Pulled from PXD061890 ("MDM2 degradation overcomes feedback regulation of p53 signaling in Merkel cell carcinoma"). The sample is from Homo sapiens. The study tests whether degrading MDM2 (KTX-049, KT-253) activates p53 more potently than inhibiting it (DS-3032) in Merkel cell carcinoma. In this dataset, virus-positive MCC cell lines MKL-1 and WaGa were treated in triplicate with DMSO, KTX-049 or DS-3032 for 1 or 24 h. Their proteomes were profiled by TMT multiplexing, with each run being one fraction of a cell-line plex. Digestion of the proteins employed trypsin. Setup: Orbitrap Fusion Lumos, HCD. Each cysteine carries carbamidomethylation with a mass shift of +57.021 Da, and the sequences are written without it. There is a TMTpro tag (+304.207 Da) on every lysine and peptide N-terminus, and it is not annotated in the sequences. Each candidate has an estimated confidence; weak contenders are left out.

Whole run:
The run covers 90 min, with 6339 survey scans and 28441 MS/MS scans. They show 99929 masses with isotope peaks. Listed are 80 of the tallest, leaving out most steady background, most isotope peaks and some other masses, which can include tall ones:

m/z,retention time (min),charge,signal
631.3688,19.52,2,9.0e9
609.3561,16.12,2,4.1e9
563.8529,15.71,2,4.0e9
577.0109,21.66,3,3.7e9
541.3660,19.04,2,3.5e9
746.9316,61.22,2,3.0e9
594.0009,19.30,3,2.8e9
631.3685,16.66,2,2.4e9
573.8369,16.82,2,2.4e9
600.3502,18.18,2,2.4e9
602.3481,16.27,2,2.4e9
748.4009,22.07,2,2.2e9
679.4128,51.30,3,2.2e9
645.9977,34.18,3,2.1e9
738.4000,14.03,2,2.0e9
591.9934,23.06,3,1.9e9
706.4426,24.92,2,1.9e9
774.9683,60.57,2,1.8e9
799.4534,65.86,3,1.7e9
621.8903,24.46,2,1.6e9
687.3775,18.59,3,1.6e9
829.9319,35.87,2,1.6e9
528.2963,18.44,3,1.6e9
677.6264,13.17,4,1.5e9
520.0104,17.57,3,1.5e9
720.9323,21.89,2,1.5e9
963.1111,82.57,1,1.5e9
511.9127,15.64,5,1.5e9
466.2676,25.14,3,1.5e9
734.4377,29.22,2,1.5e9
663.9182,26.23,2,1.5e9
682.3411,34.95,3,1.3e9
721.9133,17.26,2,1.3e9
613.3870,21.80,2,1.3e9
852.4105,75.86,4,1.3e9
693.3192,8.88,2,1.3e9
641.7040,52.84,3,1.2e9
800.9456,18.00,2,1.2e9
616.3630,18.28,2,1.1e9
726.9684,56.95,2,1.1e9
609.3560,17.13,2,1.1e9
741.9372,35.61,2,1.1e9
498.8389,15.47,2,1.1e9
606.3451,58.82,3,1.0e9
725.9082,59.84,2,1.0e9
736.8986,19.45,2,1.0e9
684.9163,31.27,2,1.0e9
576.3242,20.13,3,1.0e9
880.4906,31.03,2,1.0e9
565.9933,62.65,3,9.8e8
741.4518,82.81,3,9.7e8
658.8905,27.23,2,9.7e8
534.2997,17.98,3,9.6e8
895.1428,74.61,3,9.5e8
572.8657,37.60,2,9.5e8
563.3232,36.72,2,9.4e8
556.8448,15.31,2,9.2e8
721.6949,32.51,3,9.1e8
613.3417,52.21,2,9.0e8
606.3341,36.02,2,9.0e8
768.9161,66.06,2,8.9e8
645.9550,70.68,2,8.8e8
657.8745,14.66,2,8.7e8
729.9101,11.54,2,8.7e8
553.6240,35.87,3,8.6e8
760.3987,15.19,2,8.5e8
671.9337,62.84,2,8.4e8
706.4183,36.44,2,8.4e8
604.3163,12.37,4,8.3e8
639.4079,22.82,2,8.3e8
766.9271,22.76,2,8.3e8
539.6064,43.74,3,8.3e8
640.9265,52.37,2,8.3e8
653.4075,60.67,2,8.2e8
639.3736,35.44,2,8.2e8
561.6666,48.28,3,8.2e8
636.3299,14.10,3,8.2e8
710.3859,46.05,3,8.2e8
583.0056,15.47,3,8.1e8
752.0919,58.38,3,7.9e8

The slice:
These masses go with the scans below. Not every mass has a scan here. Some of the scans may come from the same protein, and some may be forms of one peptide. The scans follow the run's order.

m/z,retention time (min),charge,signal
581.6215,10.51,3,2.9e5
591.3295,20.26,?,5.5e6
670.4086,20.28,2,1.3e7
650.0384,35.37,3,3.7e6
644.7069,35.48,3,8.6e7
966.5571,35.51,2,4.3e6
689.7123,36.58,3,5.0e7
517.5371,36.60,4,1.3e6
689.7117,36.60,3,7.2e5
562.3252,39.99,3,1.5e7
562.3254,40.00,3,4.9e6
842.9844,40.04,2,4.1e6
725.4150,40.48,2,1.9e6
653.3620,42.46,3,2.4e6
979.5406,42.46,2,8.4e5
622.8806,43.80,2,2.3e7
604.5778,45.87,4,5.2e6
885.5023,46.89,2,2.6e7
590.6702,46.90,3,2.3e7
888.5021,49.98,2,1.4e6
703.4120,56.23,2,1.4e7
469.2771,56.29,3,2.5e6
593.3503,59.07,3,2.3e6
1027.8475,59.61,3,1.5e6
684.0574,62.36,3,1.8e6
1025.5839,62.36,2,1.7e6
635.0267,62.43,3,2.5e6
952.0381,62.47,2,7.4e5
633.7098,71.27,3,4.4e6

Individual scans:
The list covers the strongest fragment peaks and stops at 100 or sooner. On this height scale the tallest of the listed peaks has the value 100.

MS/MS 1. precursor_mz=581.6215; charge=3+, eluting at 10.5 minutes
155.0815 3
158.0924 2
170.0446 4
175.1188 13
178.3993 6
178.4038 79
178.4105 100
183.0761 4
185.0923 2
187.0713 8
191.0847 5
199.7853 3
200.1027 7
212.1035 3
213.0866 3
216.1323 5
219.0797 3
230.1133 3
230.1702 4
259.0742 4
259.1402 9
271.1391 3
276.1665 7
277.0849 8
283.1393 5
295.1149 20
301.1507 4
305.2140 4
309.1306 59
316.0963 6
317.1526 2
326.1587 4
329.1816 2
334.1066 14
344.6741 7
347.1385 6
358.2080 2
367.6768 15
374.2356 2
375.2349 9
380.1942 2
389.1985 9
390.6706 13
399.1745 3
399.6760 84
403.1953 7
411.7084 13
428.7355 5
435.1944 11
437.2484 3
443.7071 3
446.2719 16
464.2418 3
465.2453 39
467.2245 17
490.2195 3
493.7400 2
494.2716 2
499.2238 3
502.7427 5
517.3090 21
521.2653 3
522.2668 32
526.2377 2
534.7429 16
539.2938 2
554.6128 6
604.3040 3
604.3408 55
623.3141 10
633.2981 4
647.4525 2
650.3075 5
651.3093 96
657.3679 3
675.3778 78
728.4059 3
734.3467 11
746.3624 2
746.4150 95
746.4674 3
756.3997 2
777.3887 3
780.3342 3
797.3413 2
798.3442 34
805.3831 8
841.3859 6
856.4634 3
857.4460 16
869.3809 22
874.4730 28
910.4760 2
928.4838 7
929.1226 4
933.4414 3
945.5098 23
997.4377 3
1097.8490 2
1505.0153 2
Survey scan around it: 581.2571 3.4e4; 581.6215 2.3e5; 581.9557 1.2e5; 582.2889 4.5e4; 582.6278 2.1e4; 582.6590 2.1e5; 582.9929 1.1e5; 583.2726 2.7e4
Hits:
1. CGEM(ox)AQAASAAVTR, confident, 99%
Source protein: Valine--tRNA ligase (VARS1, P26640)
Annotation: 158.09 y(1)-NH3, 175.12 y(1), 187.07 internal GE, 191.08 internal M(ox)A-CO, 200.10 internal AQ, 212.10 internal AAS-H2O, 219.08 internal M(ox)A, 230.11 internal AAS, 259.07 internal EM(ox)-H2O, 259.14 y(2)-NH3, 271.14 internal AQA, 276.17 y(2), 277.08 internal EM(ox), 301.15 internal AASA, 305.21 intact tag, 316.10 internal GEM(ox)-H2O, 329.18 internal SAAV, 334.11 internal GEM(ox), 347.14 internal M(ox)AQ, 358.21 y(3)-NH3, 375.23 y(3), 428.74 y(9)-H2O++, 437.25 a(1), 446.27 y(4), 465.25 b(1), 494.27 a(2), 517.31 y(5), 522.27 b(2), 604.34 y(6), 623.31 a(3), 633.30 b(3)-H2O, 651.31 b(3), 657.37 y(7)-H2O, 675.38 y(7), 728.41 y(8)-H2O, 734.35 b(4)-CH4SO, 746.42 y(8), 780.33 b(4)-H2O, 798.34 b(4), 805.38 b(5)-CH4SO, 841.39 a(5), 856.46 y(9)-H2O, 857.45 y(9)-NH3, 869.38 b(5), 874.47 y(9), 928.48 y(10)-NH3, 933.44 b(6)-CH4SO, 945.51 y(10), 997.44 b(6)

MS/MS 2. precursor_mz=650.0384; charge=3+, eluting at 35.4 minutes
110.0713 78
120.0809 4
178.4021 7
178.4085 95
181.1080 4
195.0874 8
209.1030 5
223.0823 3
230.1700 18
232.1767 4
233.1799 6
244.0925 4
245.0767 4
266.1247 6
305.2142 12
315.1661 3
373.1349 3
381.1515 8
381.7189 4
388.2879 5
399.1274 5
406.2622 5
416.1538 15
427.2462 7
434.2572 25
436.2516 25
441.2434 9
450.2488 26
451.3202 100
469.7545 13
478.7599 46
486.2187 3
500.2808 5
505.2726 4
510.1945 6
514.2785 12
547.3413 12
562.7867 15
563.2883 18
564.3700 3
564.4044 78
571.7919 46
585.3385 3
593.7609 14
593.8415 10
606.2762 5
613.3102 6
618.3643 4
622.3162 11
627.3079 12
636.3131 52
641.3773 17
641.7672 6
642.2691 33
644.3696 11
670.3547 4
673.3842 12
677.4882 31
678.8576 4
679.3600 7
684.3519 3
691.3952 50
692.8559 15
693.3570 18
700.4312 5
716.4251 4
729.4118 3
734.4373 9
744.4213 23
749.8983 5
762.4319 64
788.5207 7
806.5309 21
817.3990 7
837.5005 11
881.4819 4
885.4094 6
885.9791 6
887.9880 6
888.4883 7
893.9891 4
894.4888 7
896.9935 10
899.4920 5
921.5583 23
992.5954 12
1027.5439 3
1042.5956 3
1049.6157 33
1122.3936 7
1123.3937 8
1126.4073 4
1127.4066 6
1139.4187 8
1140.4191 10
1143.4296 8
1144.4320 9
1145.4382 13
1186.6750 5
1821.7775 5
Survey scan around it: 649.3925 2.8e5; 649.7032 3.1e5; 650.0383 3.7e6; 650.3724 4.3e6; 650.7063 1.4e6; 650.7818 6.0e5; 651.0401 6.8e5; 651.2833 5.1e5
Hits: no reliable match

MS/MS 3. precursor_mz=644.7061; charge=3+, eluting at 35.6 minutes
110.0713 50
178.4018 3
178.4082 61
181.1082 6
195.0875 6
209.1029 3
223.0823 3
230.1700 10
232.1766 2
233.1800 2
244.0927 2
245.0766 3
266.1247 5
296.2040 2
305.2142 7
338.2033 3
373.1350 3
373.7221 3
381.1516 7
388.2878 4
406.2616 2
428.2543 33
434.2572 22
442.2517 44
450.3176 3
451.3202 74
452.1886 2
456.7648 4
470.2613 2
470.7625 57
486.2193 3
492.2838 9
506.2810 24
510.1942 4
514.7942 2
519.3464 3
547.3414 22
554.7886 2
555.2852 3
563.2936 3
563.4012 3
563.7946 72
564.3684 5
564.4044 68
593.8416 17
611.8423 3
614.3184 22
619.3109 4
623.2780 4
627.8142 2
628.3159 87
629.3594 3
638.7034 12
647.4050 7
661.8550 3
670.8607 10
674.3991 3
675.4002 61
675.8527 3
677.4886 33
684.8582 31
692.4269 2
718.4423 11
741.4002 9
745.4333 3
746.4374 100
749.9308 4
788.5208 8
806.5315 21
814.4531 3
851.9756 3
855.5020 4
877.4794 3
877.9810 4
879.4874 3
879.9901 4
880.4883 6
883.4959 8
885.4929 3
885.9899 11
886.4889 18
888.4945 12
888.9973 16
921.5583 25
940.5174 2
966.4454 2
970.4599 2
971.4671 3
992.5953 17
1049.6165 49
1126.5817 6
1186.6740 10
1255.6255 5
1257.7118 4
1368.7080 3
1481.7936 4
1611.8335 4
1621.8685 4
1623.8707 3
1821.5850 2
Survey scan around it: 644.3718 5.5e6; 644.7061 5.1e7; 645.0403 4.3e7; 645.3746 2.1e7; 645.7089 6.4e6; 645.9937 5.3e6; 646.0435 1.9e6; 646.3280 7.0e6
Hits:
1. ELQAHGADELLK, confident, 99%
Source protein: Actin-related protein 2/3 complex subunit 2 (ARPC2, O15144)
Annotation: 110.07 H immonium, 181.11 internal AH-CO, 195.09 internal HG, 209.10 internal AH, 244.09 internal GAD, 245.08 internal DE, 266.12 internal AHG, 305.21 intact tag, 373.14 internal GADE, 381.15 internal HGAD, 406.26 a(1), 434.26 b(1), 442.25 b(5)++, 451.32 y(1), 470.76 b(6)++, 506.28 b(7)++, 519.35 a(2), 547.34 b(2), 554.79 b(8)-H2O++, 555.29 b(8)-NH3++, 563.79 b(8)++, 564.40 y(2), 593.84 y(8)++, 619.31 b(9)-H2O++, 628.32 b(9)++, 629.36 y(9)++, 638.70 precursor-H2O+++, 647.41 a(3), 675.40 b(3), 675.85 b(10)-H2O++, 677.49 y(3), 684.86 b(10)++, 718.44 a(4), 741.40 b(11)++, 746.44 b(4), 749.93 y(11)++, 788.52 y(4)-H2O, 806.53 y(4), 855.50 a(5), 883.50 b(5), 921.56 y(5), 940.52 b(6), 992.60 y(6), 1049.62 y(7), 1126.58 b(8), 1186.67 y(8), 1255.63 b(9), 1257.71 y(9), 1368.71 b(10), 1481.79 b(11)

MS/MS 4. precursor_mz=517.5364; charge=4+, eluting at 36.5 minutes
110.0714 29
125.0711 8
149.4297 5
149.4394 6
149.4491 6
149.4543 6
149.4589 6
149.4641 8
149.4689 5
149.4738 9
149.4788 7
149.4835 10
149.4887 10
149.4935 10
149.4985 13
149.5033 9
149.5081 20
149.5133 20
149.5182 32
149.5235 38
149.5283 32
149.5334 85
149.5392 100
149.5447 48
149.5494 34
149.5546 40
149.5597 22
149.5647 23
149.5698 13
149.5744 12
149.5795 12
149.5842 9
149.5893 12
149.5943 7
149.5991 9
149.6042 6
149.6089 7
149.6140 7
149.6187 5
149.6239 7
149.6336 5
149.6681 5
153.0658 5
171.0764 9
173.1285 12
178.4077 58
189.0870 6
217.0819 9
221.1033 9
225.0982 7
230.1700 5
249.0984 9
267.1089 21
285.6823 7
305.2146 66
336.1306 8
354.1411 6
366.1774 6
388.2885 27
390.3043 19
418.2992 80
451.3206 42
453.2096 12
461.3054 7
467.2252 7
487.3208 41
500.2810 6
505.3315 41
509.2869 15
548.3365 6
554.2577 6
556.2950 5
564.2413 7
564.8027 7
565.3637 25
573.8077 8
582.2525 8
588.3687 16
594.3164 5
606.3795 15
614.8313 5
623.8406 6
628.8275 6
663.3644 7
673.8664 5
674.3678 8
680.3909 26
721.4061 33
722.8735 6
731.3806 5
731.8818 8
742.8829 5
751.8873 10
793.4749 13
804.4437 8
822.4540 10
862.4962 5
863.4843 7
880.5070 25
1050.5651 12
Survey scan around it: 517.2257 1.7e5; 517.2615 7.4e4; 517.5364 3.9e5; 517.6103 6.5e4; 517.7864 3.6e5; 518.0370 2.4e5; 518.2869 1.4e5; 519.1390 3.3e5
Hits:
1. LSTDTVEHSLDNK, confident, 99%
Source protein: Caspase-2 (CASP2, P42575)
Annotation: 110.07 H immonium, 305.21 intact tag, 336.13 internal EHS-H2O, 354.14 internal EHS, 366.18 internal VEH, 390.30 a(1), 418.30 b(1), 451.32 y(1), 453.21 internal VEHS, 467.23 internal TVEH, 487.32 b(2)-H2O, 500.28 y(6)-H2O++, 505.33 b(2), 509.29 y(6)++, 548.34 y(2)-NH3, 564.80 y(7)-H2O++, 565.36 y(2), 573.81 y(7)++, 588.37 b(3)-H2O, 594.32 b(8)++, 606.38 b(3), 614.83 y(8)-NH3++, 628.83 b(9)-H2O++, 663.36 y(3)-NH3, 673.87 y(9)++, 680.39 y(3), 721.41 b(4), 722.87 y(10)-NH3++, 731.38 y(10)++, 731.88 y(10)++ 13C, 742.88 b(11)-H2O++, 751.89 b(11)++, 793.47 y(4), 804.44 b(5)-H2O, 822.45 b(5), 862.50 y(5)-H2O, 863.48 y(5)-NH3, 880.51 y(5), 1050.57 b(7)

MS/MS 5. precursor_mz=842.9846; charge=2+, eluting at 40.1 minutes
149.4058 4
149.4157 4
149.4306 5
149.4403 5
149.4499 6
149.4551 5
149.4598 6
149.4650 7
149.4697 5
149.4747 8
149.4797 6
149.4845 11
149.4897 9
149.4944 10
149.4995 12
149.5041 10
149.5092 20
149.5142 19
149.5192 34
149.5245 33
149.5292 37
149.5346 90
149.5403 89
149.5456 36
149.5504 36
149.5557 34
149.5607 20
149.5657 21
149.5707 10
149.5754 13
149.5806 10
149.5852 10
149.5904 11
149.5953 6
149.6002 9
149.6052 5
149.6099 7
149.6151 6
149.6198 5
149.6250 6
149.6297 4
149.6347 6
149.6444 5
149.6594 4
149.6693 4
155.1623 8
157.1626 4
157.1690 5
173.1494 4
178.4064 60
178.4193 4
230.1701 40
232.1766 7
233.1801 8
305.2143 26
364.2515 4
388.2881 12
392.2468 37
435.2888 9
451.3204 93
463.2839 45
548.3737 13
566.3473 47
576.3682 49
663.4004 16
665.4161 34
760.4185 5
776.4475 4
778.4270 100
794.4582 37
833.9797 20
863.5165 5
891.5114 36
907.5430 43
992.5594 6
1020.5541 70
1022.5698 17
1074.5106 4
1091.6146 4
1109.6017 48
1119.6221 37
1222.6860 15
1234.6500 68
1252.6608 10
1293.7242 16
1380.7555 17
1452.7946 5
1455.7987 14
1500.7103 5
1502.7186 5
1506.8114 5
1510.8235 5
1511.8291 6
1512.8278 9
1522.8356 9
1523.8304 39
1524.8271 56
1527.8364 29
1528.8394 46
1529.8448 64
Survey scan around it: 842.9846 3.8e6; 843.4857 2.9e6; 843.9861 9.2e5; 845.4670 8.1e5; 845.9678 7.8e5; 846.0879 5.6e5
Hits:
1. SAISDIEVDK, confident, 99%
Source protein: Valine--tRNA ligase (VARS1, P26640)
Annotation: 305.21 intact tag, 364.25 a(1), 392.25 b(1), 435.29 a(2), 451.32 y(1), 463.28 b(2), 548.37 a(3), 566.35 y(2), 576.37 b(3), 663.40 b(4), 665.42 y(3), 760.42 b(5)-H2O, 776.45 y(4)-H2O, 778.43 b(5), 794.46 y(4), 833.98 precursor-H2O++, 863.52 a(6), 891.51 b(6), 907.54 y(5), 992.56 a(7), 1020.55 b(7), 1022.57 y(6), 1109.60 y(7), 1119.62 b(8), 1222.69 y(8), 1234.65 b(9), 1293.72 y(9)

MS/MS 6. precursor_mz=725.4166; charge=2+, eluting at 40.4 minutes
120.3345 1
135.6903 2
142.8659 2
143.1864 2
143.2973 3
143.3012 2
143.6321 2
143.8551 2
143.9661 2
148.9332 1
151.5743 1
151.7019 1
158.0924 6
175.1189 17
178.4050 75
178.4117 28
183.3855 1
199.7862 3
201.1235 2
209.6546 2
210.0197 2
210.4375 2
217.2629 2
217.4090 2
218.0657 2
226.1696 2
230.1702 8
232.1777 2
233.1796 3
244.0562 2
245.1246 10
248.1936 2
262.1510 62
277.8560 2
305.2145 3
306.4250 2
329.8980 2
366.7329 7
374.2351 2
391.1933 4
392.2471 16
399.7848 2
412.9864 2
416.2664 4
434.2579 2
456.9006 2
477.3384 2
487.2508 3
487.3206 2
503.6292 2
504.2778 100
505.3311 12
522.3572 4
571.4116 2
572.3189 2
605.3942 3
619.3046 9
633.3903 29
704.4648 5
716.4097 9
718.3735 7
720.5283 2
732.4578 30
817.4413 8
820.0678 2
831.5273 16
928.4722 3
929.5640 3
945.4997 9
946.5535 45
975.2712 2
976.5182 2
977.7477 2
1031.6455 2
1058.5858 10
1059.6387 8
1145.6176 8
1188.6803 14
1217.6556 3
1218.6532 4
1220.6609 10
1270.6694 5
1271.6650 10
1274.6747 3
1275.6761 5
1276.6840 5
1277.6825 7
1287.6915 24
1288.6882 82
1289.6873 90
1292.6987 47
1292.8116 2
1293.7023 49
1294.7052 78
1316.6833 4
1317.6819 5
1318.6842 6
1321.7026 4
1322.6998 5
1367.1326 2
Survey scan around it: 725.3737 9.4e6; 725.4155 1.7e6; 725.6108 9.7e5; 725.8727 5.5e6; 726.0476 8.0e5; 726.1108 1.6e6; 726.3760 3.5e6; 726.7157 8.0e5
Hits:
1. SLQVVDLESR, confident, 99%
Source protein: Integrator complex assembly factor WDR73 (WDR73, Q6P4I2)
Annotation: 158.09 y(1)-NH3, 175.12 y(1), 245.12 y(2)-NH3, 262.15 y(2), 305.21 intact tag, 391.19 y(3), 392.25 b(1), 477.34 a(2), 487.25 y(4)-NH3, 487.32 b(2)-H2O, 504.28 y(4), 505.33 b(2), 605.39 a(3), 619.30 y(5), 633.39 b(3), 704.46 a(4), 716.41 precursor-H2O++, 718.37 y(6), 732.46 b(4), 817.44 y(7), 831.53 b(5), 928.47 y(8)-NH3, 945.50 y(8), 946.55 b(6), 1031.65 a(7), 1058.59 y(9), 1059.64 b(7), 1188.68 b(8)

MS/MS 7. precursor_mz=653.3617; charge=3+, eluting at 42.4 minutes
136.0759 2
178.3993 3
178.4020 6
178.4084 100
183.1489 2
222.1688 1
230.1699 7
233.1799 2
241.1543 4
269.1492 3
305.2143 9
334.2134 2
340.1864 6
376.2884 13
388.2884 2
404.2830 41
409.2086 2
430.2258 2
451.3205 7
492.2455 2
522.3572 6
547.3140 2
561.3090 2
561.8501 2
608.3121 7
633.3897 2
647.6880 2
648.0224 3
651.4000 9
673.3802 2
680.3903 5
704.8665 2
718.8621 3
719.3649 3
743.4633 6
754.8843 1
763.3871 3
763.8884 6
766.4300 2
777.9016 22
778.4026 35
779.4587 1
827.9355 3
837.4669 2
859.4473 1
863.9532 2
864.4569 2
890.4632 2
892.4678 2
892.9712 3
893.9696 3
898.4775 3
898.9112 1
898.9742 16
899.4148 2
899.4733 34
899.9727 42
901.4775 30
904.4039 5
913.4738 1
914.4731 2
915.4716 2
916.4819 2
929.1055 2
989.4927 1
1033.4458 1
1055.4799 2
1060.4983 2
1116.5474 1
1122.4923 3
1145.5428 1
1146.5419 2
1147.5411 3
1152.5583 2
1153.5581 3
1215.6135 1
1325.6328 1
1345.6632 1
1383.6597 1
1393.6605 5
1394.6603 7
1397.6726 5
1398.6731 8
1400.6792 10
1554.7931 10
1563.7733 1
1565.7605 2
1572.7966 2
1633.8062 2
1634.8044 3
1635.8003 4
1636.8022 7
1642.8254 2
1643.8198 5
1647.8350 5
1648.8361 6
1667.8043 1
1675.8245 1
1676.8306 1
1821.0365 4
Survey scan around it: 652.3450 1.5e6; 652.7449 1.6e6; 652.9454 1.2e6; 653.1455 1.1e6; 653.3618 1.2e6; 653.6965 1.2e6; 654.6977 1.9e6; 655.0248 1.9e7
Hits:
1. VPLEVQEADEAK, carrying a sodium ion in place of a proton (+21.982 Da) at an undetermined site, probable, 90%
Source protein: Valine--tRNA ligase (VARS1, P26640)
Annotation: 305.21 intact tag, 340.19 internal PLE, 376.29 a(1), 404.28 b(1), 451.32 y(1), 522.36 y(2), 608.31 y(8)++, 633.39 y(3)-H2O, 647.69 precursor-NH3+++, 648.02 precursor-NH3+++ 13C, 651.40 y(3), 743.46 b(4), 766.43 y(4), 777.90 y(11)++, 778.40 y(11)++ 13C, 837.47 y(5), 1116.55 y(7), 1215.61 y(8), 1554.79 y(11)

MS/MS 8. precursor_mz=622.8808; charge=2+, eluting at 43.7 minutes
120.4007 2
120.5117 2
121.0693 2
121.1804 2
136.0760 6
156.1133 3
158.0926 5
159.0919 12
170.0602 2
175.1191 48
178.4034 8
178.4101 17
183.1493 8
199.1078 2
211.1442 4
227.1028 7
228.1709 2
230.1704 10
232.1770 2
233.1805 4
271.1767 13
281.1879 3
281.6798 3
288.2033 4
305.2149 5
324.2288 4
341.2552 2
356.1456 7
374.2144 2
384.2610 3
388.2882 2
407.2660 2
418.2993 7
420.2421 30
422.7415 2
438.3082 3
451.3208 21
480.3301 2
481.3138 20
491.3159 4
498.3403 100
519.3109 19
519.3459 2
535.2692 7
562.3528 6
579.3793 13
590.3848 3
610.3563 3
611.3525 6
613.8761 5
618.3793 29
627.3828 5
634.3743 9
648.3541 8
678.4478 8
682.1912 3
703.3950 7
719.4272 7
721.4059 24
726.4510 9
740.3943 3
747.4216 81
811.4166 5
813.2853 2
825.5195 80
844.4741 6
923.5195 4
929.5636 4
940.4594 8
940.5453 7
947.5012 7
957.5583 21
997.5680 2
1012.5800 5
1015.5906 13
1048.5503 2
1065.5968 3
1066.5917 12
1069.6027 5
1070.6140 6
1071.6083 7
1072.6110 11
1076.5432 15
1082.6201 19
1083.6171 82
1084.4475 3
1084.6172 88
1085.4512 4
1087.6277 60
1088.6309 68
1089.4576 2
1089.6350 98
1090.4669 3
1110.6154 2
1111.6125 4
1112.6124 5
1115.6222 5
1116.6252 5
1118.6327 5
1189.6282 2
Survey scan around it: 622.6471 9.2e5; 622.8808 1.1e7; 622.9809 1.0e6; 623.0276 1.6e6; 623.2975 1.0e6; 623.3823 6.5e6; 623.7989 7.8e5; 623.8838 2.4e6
Hits:
1. DVVEPLLR, confident, 99%
Source protein: Valine--tRNA ligase (VARS1, P26640)
Annotation: 158.09 y(1)-NH3, 175.12 y(1), 271.18 y(2)-NH3, 288.20 y(2), 305.21 intact tag, 324.23 internal PLL, 384.26 y(3)-NH3, 420.24 b(1), 480.33 y(4)-H2O, 481.31 y(4)-NH3, 491.32 a(2), 498.34 y(4), 519.31 b(2), 590.38 a(3), 610.36 y(5)-NH3, 613.88 precursor-H2O++, 618.38 b(3), 627.38 y(5), 719.43 a(4), 726.45 y(6), 747.42 b(4), 825.52 y(7), 844.47 b(5), 929.56 a(6), 957.56 b(6)

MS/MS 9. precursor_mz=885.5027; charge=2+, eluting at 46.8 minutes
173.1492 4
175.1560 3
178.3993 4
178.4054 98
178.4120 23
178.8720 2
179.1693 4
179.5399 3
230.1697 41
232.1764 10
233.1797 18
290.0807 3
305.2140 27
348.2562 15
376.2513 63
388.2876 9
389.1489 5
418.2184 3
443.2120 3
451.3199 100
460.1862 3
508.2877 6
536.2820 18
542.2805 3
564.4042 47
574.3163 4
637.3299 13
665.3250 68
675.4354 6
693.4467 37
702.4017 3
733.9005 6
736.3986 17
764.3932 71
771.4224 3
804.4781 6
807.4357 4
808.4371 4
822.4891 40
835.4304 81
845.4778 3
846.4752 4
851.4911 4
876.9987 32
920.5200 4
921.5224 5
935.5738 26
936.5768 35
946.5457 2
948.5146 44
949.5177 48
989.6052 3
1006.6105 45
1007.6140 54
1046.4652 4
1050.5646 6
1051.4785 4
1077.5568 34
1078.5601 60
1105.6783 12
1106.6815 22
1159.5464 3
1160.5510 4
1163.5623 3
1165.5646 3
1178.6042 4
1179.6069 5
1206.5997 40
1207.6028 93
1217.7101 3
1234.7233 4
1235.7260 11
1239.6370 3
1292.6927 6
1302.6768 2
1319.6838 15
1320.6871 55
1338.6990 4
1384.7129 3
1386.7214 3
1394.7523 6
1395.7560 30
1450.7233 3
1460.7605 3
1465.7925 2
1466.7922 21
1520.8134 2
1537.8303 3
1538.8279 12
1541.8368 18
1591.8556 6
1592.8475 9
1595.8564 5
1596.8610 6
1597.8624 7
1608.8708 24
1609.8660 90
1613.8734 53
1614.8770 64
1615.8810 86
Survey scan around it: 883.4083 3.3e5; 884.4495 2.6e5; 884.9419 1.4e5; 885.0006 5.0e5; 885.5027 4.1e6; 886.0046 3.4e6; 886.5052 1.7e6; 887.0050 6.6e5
Hits:
1. ACEVALEEIK, confident, 99%
Source protein: Brefeldin A-inhibited guanine nucleotide-exchange protein 1 (ARFGEF1, Q9Y6D6)
Annotation: 290.08 internal CE, 305.21 intact tag, 348.26 a(1), 376.25 b(1), 389.15 internal CEV, 443.21 internal ALEE, 451.32 y(1), 460.19 internal CEVA, 508.29 a(2), 536.28 b(2), 564.40 y(2), 637.33 a(3), 665.33 b(3), 675.44 y(3)-H2O, 693.45 y(3), 736.40 a(4), 764.39 b(4), 804.48 y(4)-H2O, 807.44 a(5), 822.49 y(4), 835.43 b(5), 920.52 a(6), 935.57 y(5), 948.51 b(6), 949.52 b(6) 13C, 1006.61 y(6), 1007.61 y(6) 13C, 1077.56 b(7), 1105.68 y(7), 1178.60 a(8), 1179.61 a(8) 13C, 1206.60 b(8), 1234.72 y(8), 1319.68 b(9), 1394.75 y(9)

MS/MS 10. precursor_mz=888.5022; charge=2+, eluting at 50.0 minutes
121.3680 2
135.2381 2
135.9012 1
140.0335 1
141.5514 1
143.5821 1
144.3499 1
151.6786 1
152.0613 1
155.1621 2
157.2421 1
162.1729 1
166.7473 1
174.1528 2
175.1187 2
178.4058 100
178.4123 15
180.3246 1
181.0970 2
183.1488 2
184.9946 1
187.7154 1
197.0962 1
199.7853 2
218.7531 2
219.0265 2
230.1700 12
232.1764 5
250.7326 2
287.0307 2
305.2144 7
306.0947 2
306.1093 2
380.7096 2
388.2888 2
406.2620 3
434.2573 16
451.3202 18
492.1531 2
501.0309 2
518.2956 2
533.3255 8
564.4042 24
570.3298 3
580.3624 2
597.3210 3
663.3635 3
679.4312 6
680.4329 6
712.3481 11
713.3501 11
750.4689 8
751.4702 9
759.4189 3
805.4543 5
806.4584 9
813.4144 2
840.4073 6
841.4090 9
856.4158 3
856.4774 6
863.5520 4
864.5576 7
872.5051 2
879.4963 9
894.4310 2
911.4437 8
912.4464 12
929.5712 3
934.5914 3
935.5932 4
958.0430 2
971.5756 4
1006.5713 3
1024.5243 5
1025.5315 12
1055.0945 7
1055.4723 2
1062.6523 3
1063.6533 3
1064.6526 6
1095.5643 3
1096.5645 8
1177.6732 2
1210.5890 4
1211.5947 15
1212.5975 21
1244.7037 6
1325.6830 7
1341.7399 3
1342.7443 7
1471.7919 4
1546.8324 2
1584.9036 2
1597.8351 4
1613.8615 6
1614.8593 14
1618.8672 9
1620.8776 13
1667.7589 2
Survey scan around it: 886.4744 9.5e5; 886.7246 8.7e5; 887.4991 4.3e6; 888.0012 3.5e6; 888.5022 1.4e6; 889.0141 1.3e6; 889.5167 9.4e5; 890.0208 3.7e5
Hits: no reliable match
Part of the spectrum fits: EYDQALADLK, 2+, precursor 887.50. Ions: 451.32 y(1), 564.40 y(2), 597.32 b(2), 679.43 y(3), 712.35 b(3), 750.47 y(4), 840.41 b(4), 863.55 y(5), 911.44 b(5), 934.59 y(6), 1024.52 b(6), 1062.65 y(7), 1095.56 b(7), 1177.67 y(8), 1210.59 b(8)

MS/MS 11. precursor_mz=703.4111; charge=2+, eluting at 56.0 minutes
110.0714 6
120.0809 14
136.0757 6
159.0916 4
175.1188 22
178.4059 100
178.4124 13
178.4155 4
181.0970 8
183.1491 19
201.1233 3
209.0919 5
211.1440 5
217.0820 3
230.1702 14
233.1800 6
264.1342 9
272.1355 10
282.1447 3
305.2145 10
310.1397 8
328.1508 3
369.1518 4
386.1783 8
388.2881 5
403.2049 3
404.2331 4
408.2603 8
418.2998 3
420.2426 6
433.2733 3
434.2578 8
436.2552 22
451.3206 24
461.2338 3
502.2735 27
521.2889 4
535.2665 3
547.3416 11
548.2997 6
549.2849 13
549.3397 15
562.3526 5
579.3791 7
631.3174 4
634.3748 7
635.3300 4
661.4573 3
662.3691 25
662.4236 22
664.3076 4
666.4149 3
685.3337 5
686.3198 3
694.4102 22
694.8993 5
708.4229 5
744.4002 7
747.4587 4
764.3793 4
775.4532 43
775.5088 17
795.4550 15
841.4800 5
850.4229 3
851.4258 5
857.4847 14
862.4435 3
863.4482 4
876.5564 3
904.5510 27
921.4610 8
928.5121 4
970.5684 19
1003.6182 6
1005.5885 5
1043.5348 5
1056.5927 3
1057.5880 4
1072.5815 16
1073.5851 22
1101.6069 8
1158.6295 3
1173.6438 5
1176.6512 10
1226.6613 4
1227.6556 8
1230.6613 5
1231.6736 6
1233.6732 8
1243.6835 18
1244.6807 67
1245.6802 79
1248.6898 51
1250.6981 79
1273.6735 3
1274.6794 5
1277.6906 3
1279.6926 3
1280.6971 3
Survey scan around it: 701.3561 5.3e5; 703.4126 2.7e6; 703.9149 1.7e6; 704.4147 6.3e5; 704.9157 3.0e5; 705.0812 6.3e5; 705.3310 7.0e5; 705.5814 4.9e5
Hits:
1. MILLEVNNR, confident, 99%
Source protein: Actin-related protein 2/3 complex subunit 2 (ARPC2, O15144)
Annotation: 175.12 y(1), 272.14 y(2)-NH3, 305.21 intact tag, 386.18 y(3)-NH3, 403.20 y(3), 408.26 a(1), 420.24 y(7)-H2O++, 436.26 b(1), 502.27 y(4), 549.34 b(2), 631.32 y(5), 662.42 b(3), 694.41 precursor-H2O++, 694.90 precursor-NH3++, 744.40 y(6), 775.51 b(4), 857.48 y(7), 876.56 a(5), 904.55 b(5), 970.57 y(8), 1003.62 b(6)

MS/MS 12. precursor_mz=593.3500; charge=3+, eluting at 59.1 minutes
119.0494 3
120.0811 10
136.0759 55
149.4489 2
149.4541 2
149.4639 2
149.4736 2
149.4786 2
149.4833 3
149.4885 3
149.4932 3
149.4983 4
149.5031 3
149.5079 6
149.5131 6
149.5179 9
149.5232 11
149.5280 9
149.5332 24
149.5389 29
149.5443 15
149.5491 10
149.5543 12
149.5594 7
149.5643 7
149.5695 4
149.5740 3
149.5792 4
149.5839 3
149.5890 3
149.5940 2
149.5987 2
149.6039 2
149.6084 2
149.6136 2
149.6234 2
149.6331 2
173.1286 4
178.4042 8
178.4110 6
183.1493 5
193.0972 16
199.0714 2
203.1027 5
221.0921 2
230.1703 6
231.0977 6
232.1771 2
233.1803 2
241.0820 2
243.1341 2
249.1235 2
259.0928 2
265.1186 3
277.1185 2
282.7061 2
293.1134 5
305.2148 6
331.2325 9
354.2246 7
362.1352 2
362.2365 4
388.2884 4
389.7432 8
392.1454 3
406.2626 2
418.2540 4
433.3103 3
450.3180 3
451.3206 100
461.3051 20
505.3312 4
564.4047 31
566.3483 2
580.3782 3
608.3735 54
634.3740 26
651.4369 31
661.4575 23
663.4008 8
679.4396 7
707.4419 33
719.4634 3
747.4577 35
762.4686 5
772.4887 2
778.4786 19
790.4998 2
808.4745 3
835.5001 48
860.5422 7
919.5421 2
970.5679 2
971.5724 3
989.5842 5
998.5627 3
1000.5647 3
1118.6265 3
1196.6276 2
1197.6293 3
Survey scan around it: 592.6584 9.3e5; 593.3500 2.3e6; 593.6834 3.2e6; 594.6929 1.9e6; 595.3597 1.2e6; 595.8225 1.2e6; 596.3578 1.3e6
Hits:
1. GVFVAGYESLK, confident, 99%
Source protein: Integrator complex assembly factor WDR73 (WDR73, Q6P4I2)
Annotation: 120.08 F immonium, 136.08 Y immonium, 193.10 internal GY-CO, 221.09 internal GY, 265.12 internal YE-CO, 282.71 y(2)++, 293.11 internal YE, 305.21 intact tag, 362.24 b(1), 433.31 a(2), 451.32 y(1), 461.31 b(2), 564.40 y(2), 580.38 a(3), 608.37 b(3), 651.44 y(3), 707.44 b(4), 762.47 y(4)-H2O, 778.48 b(5), 835.50 b(6), 970.57 a(7), 998.56 b(7), 1000.56 y(6), 1196.63 b(9)-H2O, 1197.63 b(9)-H2O 13C

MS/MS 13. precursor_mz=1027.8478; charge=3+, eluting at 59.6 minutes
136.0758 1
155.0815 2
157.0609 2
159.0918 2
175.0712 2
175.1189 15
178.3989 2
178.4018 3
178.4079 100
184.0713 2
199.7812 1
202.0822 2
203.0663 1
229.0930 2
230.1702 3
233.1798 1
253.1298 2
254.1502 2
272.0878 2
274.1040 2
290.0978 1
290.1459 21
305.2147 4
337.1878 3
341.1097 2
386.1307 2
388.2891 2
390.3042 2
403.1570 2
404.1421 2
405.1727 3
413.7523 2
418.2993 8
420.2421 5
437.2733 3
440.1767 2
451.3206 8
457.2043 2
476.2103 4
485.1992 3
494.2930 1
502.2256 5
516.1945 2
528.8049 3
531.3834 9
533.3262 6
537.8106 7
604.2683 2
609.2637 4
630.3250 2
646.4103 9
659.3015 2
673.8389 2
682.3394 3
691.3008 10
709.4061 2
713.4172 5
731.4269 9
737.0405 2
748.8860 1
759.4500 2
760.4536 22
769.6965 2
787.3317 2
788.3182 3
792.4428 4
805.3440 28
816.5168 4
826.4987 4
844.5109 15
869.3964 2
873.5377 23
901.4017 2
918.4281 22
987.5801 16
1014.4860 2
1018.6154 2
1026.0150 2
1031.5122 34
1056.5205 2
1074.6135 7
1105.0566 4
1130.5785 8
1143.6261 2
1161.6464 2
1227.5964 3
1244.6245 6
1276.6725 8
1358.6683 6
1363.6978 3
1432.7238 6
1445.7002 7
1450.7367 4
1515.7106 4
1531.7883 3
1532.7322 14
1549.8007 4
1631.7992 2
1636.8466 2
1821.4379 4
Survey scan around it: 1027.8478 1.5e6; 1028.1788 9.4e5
Hits:
1. LIDNLNSSDSSVSSNNVLLNSQADDR, confident, 99%
Source protein: Centrosome-associated protein ALMS1 (ALMS1, Q8TCU4)
Annotation: 157.06 internal SS-H2O, 175.07 internal SS, 175.12 y(1), 184.07 internal NS-H2O, 202.08 internal NS, 203.07 internal SD, 229.09 internal NN, 272.09 internal SSD-H2O, 290.10 internal SSD, 290.15 y(2), 305.21 intact tag, 390.30 a(1), 403.16 internal SSNN, 404.14 internal NSSD, 405.17 y(3), 418.30 b(1), 457.20 internal DNLN, 476.21 y(4), 531.38 b(2), 604.27 y(5), 646.41 b(3), 691.30 y(6), 760.45 b(4), 787.33 y(7)-H2O, 788.32 y(7)-NH3, 805.34 y(7), 873.54 b(5), 901.40 y(8)-NH3, 918.43 y(8), 987.58 b(6), 1014.49 y(9)-NH3, 1031.51 y(9), 1074.61 b(7), 1130.58 y(10), 1143.63 b(8)-H2O, 1161.65 b(8), 1227.60 y(11)-NH3, 1244.62 y(11), 1276.67 b(9), 1358.67 y(12), 1363.70 b(10), 1432.72 b(11)-H2O, 1445.70 y(13), 1450.74 b(11), 1515.71 y(14)-NH3, 1531.79 b(12)-H2O, 1532.73 y(14), 1549.80 b(12), 1631.80 y(15), 1636.85 b(13)

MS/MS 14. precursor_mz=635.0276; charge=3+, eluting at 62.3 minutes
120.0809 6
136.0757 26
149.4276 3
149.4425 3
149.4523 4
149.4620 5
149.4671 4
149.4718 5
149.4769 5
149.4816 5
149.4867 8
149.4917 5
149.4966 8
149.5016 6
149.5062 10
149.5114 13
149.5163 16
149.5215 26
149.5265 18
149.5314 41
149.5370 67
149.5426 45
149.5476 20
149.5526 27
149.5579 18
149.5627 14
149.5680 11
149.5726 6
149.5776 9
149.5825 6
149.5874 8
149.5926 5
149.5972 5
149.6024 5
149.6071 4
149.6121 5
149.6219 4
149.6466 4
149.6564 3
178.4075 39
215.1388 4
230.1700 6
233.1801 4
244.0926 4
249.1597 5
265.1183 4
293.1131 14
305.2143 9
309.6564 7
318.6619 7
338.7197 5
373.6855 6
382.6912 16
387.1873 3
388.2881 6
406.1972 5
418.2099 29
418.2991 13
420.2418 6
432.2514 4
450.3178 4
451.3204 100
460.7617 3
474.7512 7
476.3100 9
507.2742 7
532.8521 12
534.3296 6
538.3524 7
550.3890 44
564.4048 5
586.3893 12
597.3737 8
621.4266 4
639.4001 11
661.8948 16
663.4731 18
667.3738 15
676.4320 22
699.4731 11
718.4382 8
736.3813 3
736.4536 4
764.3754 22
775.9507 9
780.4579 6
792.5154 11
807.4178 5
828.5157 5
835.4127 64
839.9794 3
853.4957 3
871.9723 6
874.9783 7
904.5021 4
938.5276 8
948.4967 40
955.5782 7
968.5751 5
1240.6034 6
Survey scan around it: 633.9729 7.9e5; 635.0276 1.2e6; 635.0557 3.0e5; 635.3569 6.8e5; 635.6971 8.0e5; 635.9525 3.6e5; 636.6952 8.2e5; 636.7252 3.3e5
Hits:
1. DSEQALYELVK, confident, 99%
Source protein: Mesoderm induction early response protein 2 (MIER2, Q8N344)
Annotation: 136.08 Y immonium, 305.21 intact tag, 406.20 internal LYE, 420.24 b(1), 451.32 y(1), 507.27 b(2), 550.39 y(2), 663.47 y(3), 736.38 a(4), 764.38 b(4), 792.52 y(4), 807.42 a(5), 835.41 b(5), 948.50 b(6), 955.58 y(5), 1240.60 b(8)
Further peaks fit a co-eluting peptide: LPALEGTLQPQK, 3+, precursor 635.06. Ions: 586.39 b(3), 676.43 y(3), 699.47 b(4), 828.52 b(5)

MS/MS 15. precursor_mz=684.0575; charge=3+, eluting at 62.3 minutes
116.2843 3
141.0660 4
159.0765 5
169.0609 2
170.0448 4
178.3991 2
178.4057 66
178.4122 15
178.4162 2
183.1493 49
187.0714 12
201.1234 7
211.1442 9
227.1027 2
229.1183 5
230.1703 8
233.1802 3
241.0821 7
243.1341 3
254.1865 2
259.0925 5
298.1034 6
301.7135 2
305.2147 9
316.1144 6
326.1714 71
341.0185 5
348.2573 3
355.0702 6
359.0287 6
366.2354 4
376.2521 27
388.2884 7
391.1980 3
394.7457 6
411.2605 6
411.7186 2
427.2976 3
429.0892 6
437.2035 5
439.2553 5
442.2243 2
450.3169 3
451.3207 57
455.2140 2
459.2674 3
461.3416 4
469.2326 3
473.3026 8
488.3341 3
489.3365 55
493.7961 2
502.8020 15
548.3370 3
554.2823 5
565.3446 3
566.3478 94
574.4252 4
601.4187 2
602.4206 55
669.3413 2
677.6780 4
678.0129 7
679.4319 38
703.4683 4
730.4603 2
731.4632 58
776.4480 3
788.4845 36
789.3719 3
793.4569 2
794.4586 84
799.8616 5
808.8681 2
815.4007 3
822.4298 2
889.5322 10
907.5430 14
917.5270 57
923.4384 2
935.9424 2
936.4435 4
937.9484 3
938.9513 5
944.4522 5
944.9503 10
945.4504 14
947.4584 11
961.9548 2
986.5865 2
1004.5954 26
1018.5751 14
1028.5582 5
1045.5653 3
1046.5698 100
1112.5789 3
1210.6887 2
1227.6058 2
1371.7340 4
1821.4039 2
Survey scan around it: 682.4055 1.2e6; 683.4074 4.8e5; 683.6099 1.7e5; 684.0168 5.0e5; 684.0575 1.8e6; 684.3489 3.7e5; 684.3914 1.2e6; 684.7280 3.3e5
Hits:
1. AILEGEEPIDIDK, confident, 99%
Source protein: NudC domain-containing protein 3 (NUDCD3, Q8IVD9)
Annotation: 159.08 internal EG-CO, 169.06 internal EG-H2O, 183.15 internal PI-CO, 187.07 internal EG, 201.12 internal ID-CO, 211.14 internal PI, 227.10 internal EP, 229.12 internal ID, 241.08 internal EE-H2O, 243.13 internal LE, 259.09 internal EE, 298.10 internal EGE-H2O, 305.21 intact tag, 316.11 internal EGE, 326.17 internal PID, 348.26 a(1), 376.25 b(1), 439.26 internal PIDI, 451.32 y(1), 455.21 internal EPID, 461.34 a(2), 469.23 internal EEPI, 489.34 b(2), 493.80 y(6)-H2O++, 502.80 y(6)++, 548.34 y(2)-H2O, 554.28 internal PIDID, 566.35 y(2), 574.43 a(3), 602.42 b(3), 679.43 y(3), 703.47 a(4), 731.46 b(4), 776.45 y(4)-H2O, 788.48 b(5), 794.46 y(4), 889.53 y(5)-H2O, 907.54 y(5), 917.53 b(6), 986.59 y(6)-H2O, 1004.60 y(6), 1018.58 a(7), 1028.56 b(7)-H2O, 1046.57 b(7), 1371.73 b(10)

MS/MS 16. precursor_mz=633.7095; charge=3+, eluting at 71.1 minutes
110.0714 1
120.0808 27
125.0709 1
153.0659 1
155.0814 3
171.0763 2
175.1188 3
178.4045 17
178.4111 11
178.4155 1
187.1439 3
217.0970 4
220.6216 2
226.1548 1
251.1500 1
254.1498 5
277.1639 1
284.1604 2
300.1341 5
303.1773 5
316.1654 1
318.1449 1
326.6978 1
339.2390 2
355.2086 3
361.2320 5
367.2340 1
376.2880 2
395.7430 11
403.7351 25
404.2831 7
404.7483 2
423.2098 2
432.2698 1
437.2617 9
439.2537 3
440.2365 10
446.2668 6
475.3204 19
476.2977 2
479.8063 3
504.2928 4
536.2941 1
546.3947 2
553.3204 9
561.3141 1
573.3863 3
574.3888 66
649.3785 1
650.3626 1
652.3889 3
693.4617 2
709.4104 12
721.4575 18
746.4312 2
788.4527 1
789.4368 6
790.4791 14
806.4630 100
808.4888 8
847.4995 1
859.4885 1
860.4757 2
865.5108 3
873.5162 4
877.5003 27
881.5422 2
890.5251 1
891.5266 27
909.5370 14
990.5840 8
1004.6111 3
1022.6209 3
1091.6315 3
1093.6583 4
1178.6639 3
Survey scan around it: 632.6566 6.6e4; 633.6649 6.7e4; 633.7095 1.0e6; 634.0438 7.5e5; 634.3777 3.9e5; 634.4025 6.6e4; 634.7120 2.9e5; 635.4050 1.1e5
Hits:
1. VAVFSTLAPGVLHGAR, confident, 99%
Source protein: Integrator complex assembly factor WDR73 (WDR73, Q6P4I2)
Annotation: 110.07 H immonium, 120.08 F immonium, 155.08 internal PG, 175.12 y(1), 220.62 y(4)++, 251.15 internal LH, 254.15 internal PGV, 277.16 y(5)++, 303.18 y(3), 326.70 y(6)++, 355.21 y(7)++, 367.23 internal PGVL, 376.29 a(1), 403.74 y(8)++, 404.28 b(1), 423.21 y(4)-NH3, 439.25 y(9)++, 440.24 y(4), 475.32 b(2), 504.29 internal PGVLH, 536.29 y(5)-NH3, 546.39 a(3), 553.32 y(5), 561.31 internal PGVLHG, 574.39 b(3), 652.39 y(6), 693.46 a(4), 709.41 y(7), 721.46 b(4), 789.44 y(8)-NH3, 790.48 b(5)-H2O, 806.46 y(8), 808.49 b(5), 860.48 y(9)-NH3, 877.50 y(9), 881.54 a(6), 891.53 b(6)-H2O, 909.54 b(6), 990.58 y(10), 1004.61 b(7)-H2O, 1022.62 b(7), 1091.63 y(11), 1093.66 b(8), 1178.66 y(12)

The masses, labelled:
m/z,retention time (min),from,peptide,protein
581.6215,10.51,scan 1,CGEM(ox)AQAASAAVTR,VARS1
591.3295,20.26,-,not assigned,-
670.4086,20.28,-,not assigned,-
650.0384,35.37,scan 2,not assigned,-
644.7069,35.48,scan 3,ELQAHGADELLK,ARPC2
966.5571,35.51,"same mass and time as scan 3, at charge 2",ELQAHGADELLK,ARPC2
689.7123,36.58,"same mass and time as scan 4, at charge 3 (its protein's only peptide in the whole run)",LSTDTVEHSLDNK,CASP2 (rests on one peptide)
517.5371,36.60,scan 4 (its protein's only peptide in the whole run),LSTDTVEHSLDNK,CASP2 (rests on one peptide)
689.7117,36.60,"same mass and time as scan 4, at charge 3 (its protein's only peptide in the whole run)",LSTDTVEHSLDNK,CASP2 (rests on one peptide)
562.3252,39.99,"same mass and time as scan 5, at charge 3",SAISDIEVDK,VARS1
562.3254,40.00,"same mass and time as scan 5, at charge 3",SAISDIEVDK,VARS1
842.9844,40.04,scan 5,SAISDIEVDK,VARS1
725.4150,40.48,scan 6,SLQVVDLESR,WDR73
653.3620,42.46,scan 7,"VPLEVQEADEAK, carrying a sodium ion in place of a proton (+21.982 Da) at an undetermined site",VARS1
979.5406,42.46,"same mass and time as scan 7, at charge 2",VPLEVQEADEAK with a sodium ion in place of a proton (+21.982 Da); the site is not settled,VARS1
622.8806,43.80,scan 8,DVVEPLLR,VARS1
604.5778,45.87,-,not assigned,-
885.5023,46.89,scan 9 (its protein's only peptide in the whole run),ACEVALEEIK,ARFGEF1 (rests on one peptide)
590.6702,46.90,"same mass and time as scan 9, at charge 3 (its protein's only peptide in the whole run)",ACEVALEEIK,ARFGEF1 (rests on one peptide)
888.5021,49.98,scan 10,not assigned,-
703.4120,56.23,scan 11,MILLEVNNR,ARPC2
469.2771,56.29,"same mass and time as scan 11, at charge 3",MILLEVNNR,ARPC2
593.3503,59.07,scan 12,GVFVAGYESLK,WDR73
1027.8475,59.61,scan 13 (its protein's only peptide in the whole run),LIDNLNSSDSSVSSNNVLLNSQADDR,ALMS1 (rests on one peptide)
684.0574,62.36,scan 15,AILEGEEPIDIDK,NUDCD3
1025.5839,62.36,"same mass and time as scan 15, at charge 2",AILEGEEPIDIDK,NUDCD3
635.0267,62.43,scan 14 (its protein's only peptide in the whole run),DSEQALYELVK,MIER2 (rests on one peptide)
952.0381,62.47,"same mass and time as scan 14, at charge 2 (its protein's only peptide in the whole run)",DSEQALYELVK,MIER2 (rests on one peptide)
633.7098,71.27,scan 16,VAVFSTLAPGVLHGAR,WDR73

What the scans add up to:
- Scans 1, 5, 7 and 8: 4 peptides of Valine--tRNA ligase (VARS1, P26640). These scans cover residues 483-492, 668-675, 682-695 and 1231-1242 of its 1264 residues.
- Scans 3 and 11: 2 peptides of Actin-related protein 2/3 complex subunit 2 (ARPC2, O15144). These scans cover residues 1-9 and 66-77 of its 300 residues.
- Scans 6, 12 and 16: 3 peptides of Integrator complex assembly factor WDR73 (WDR73, Q6P4I2). These scans cover residues 37-47, 139-154 and 157-166 of its 378 residues.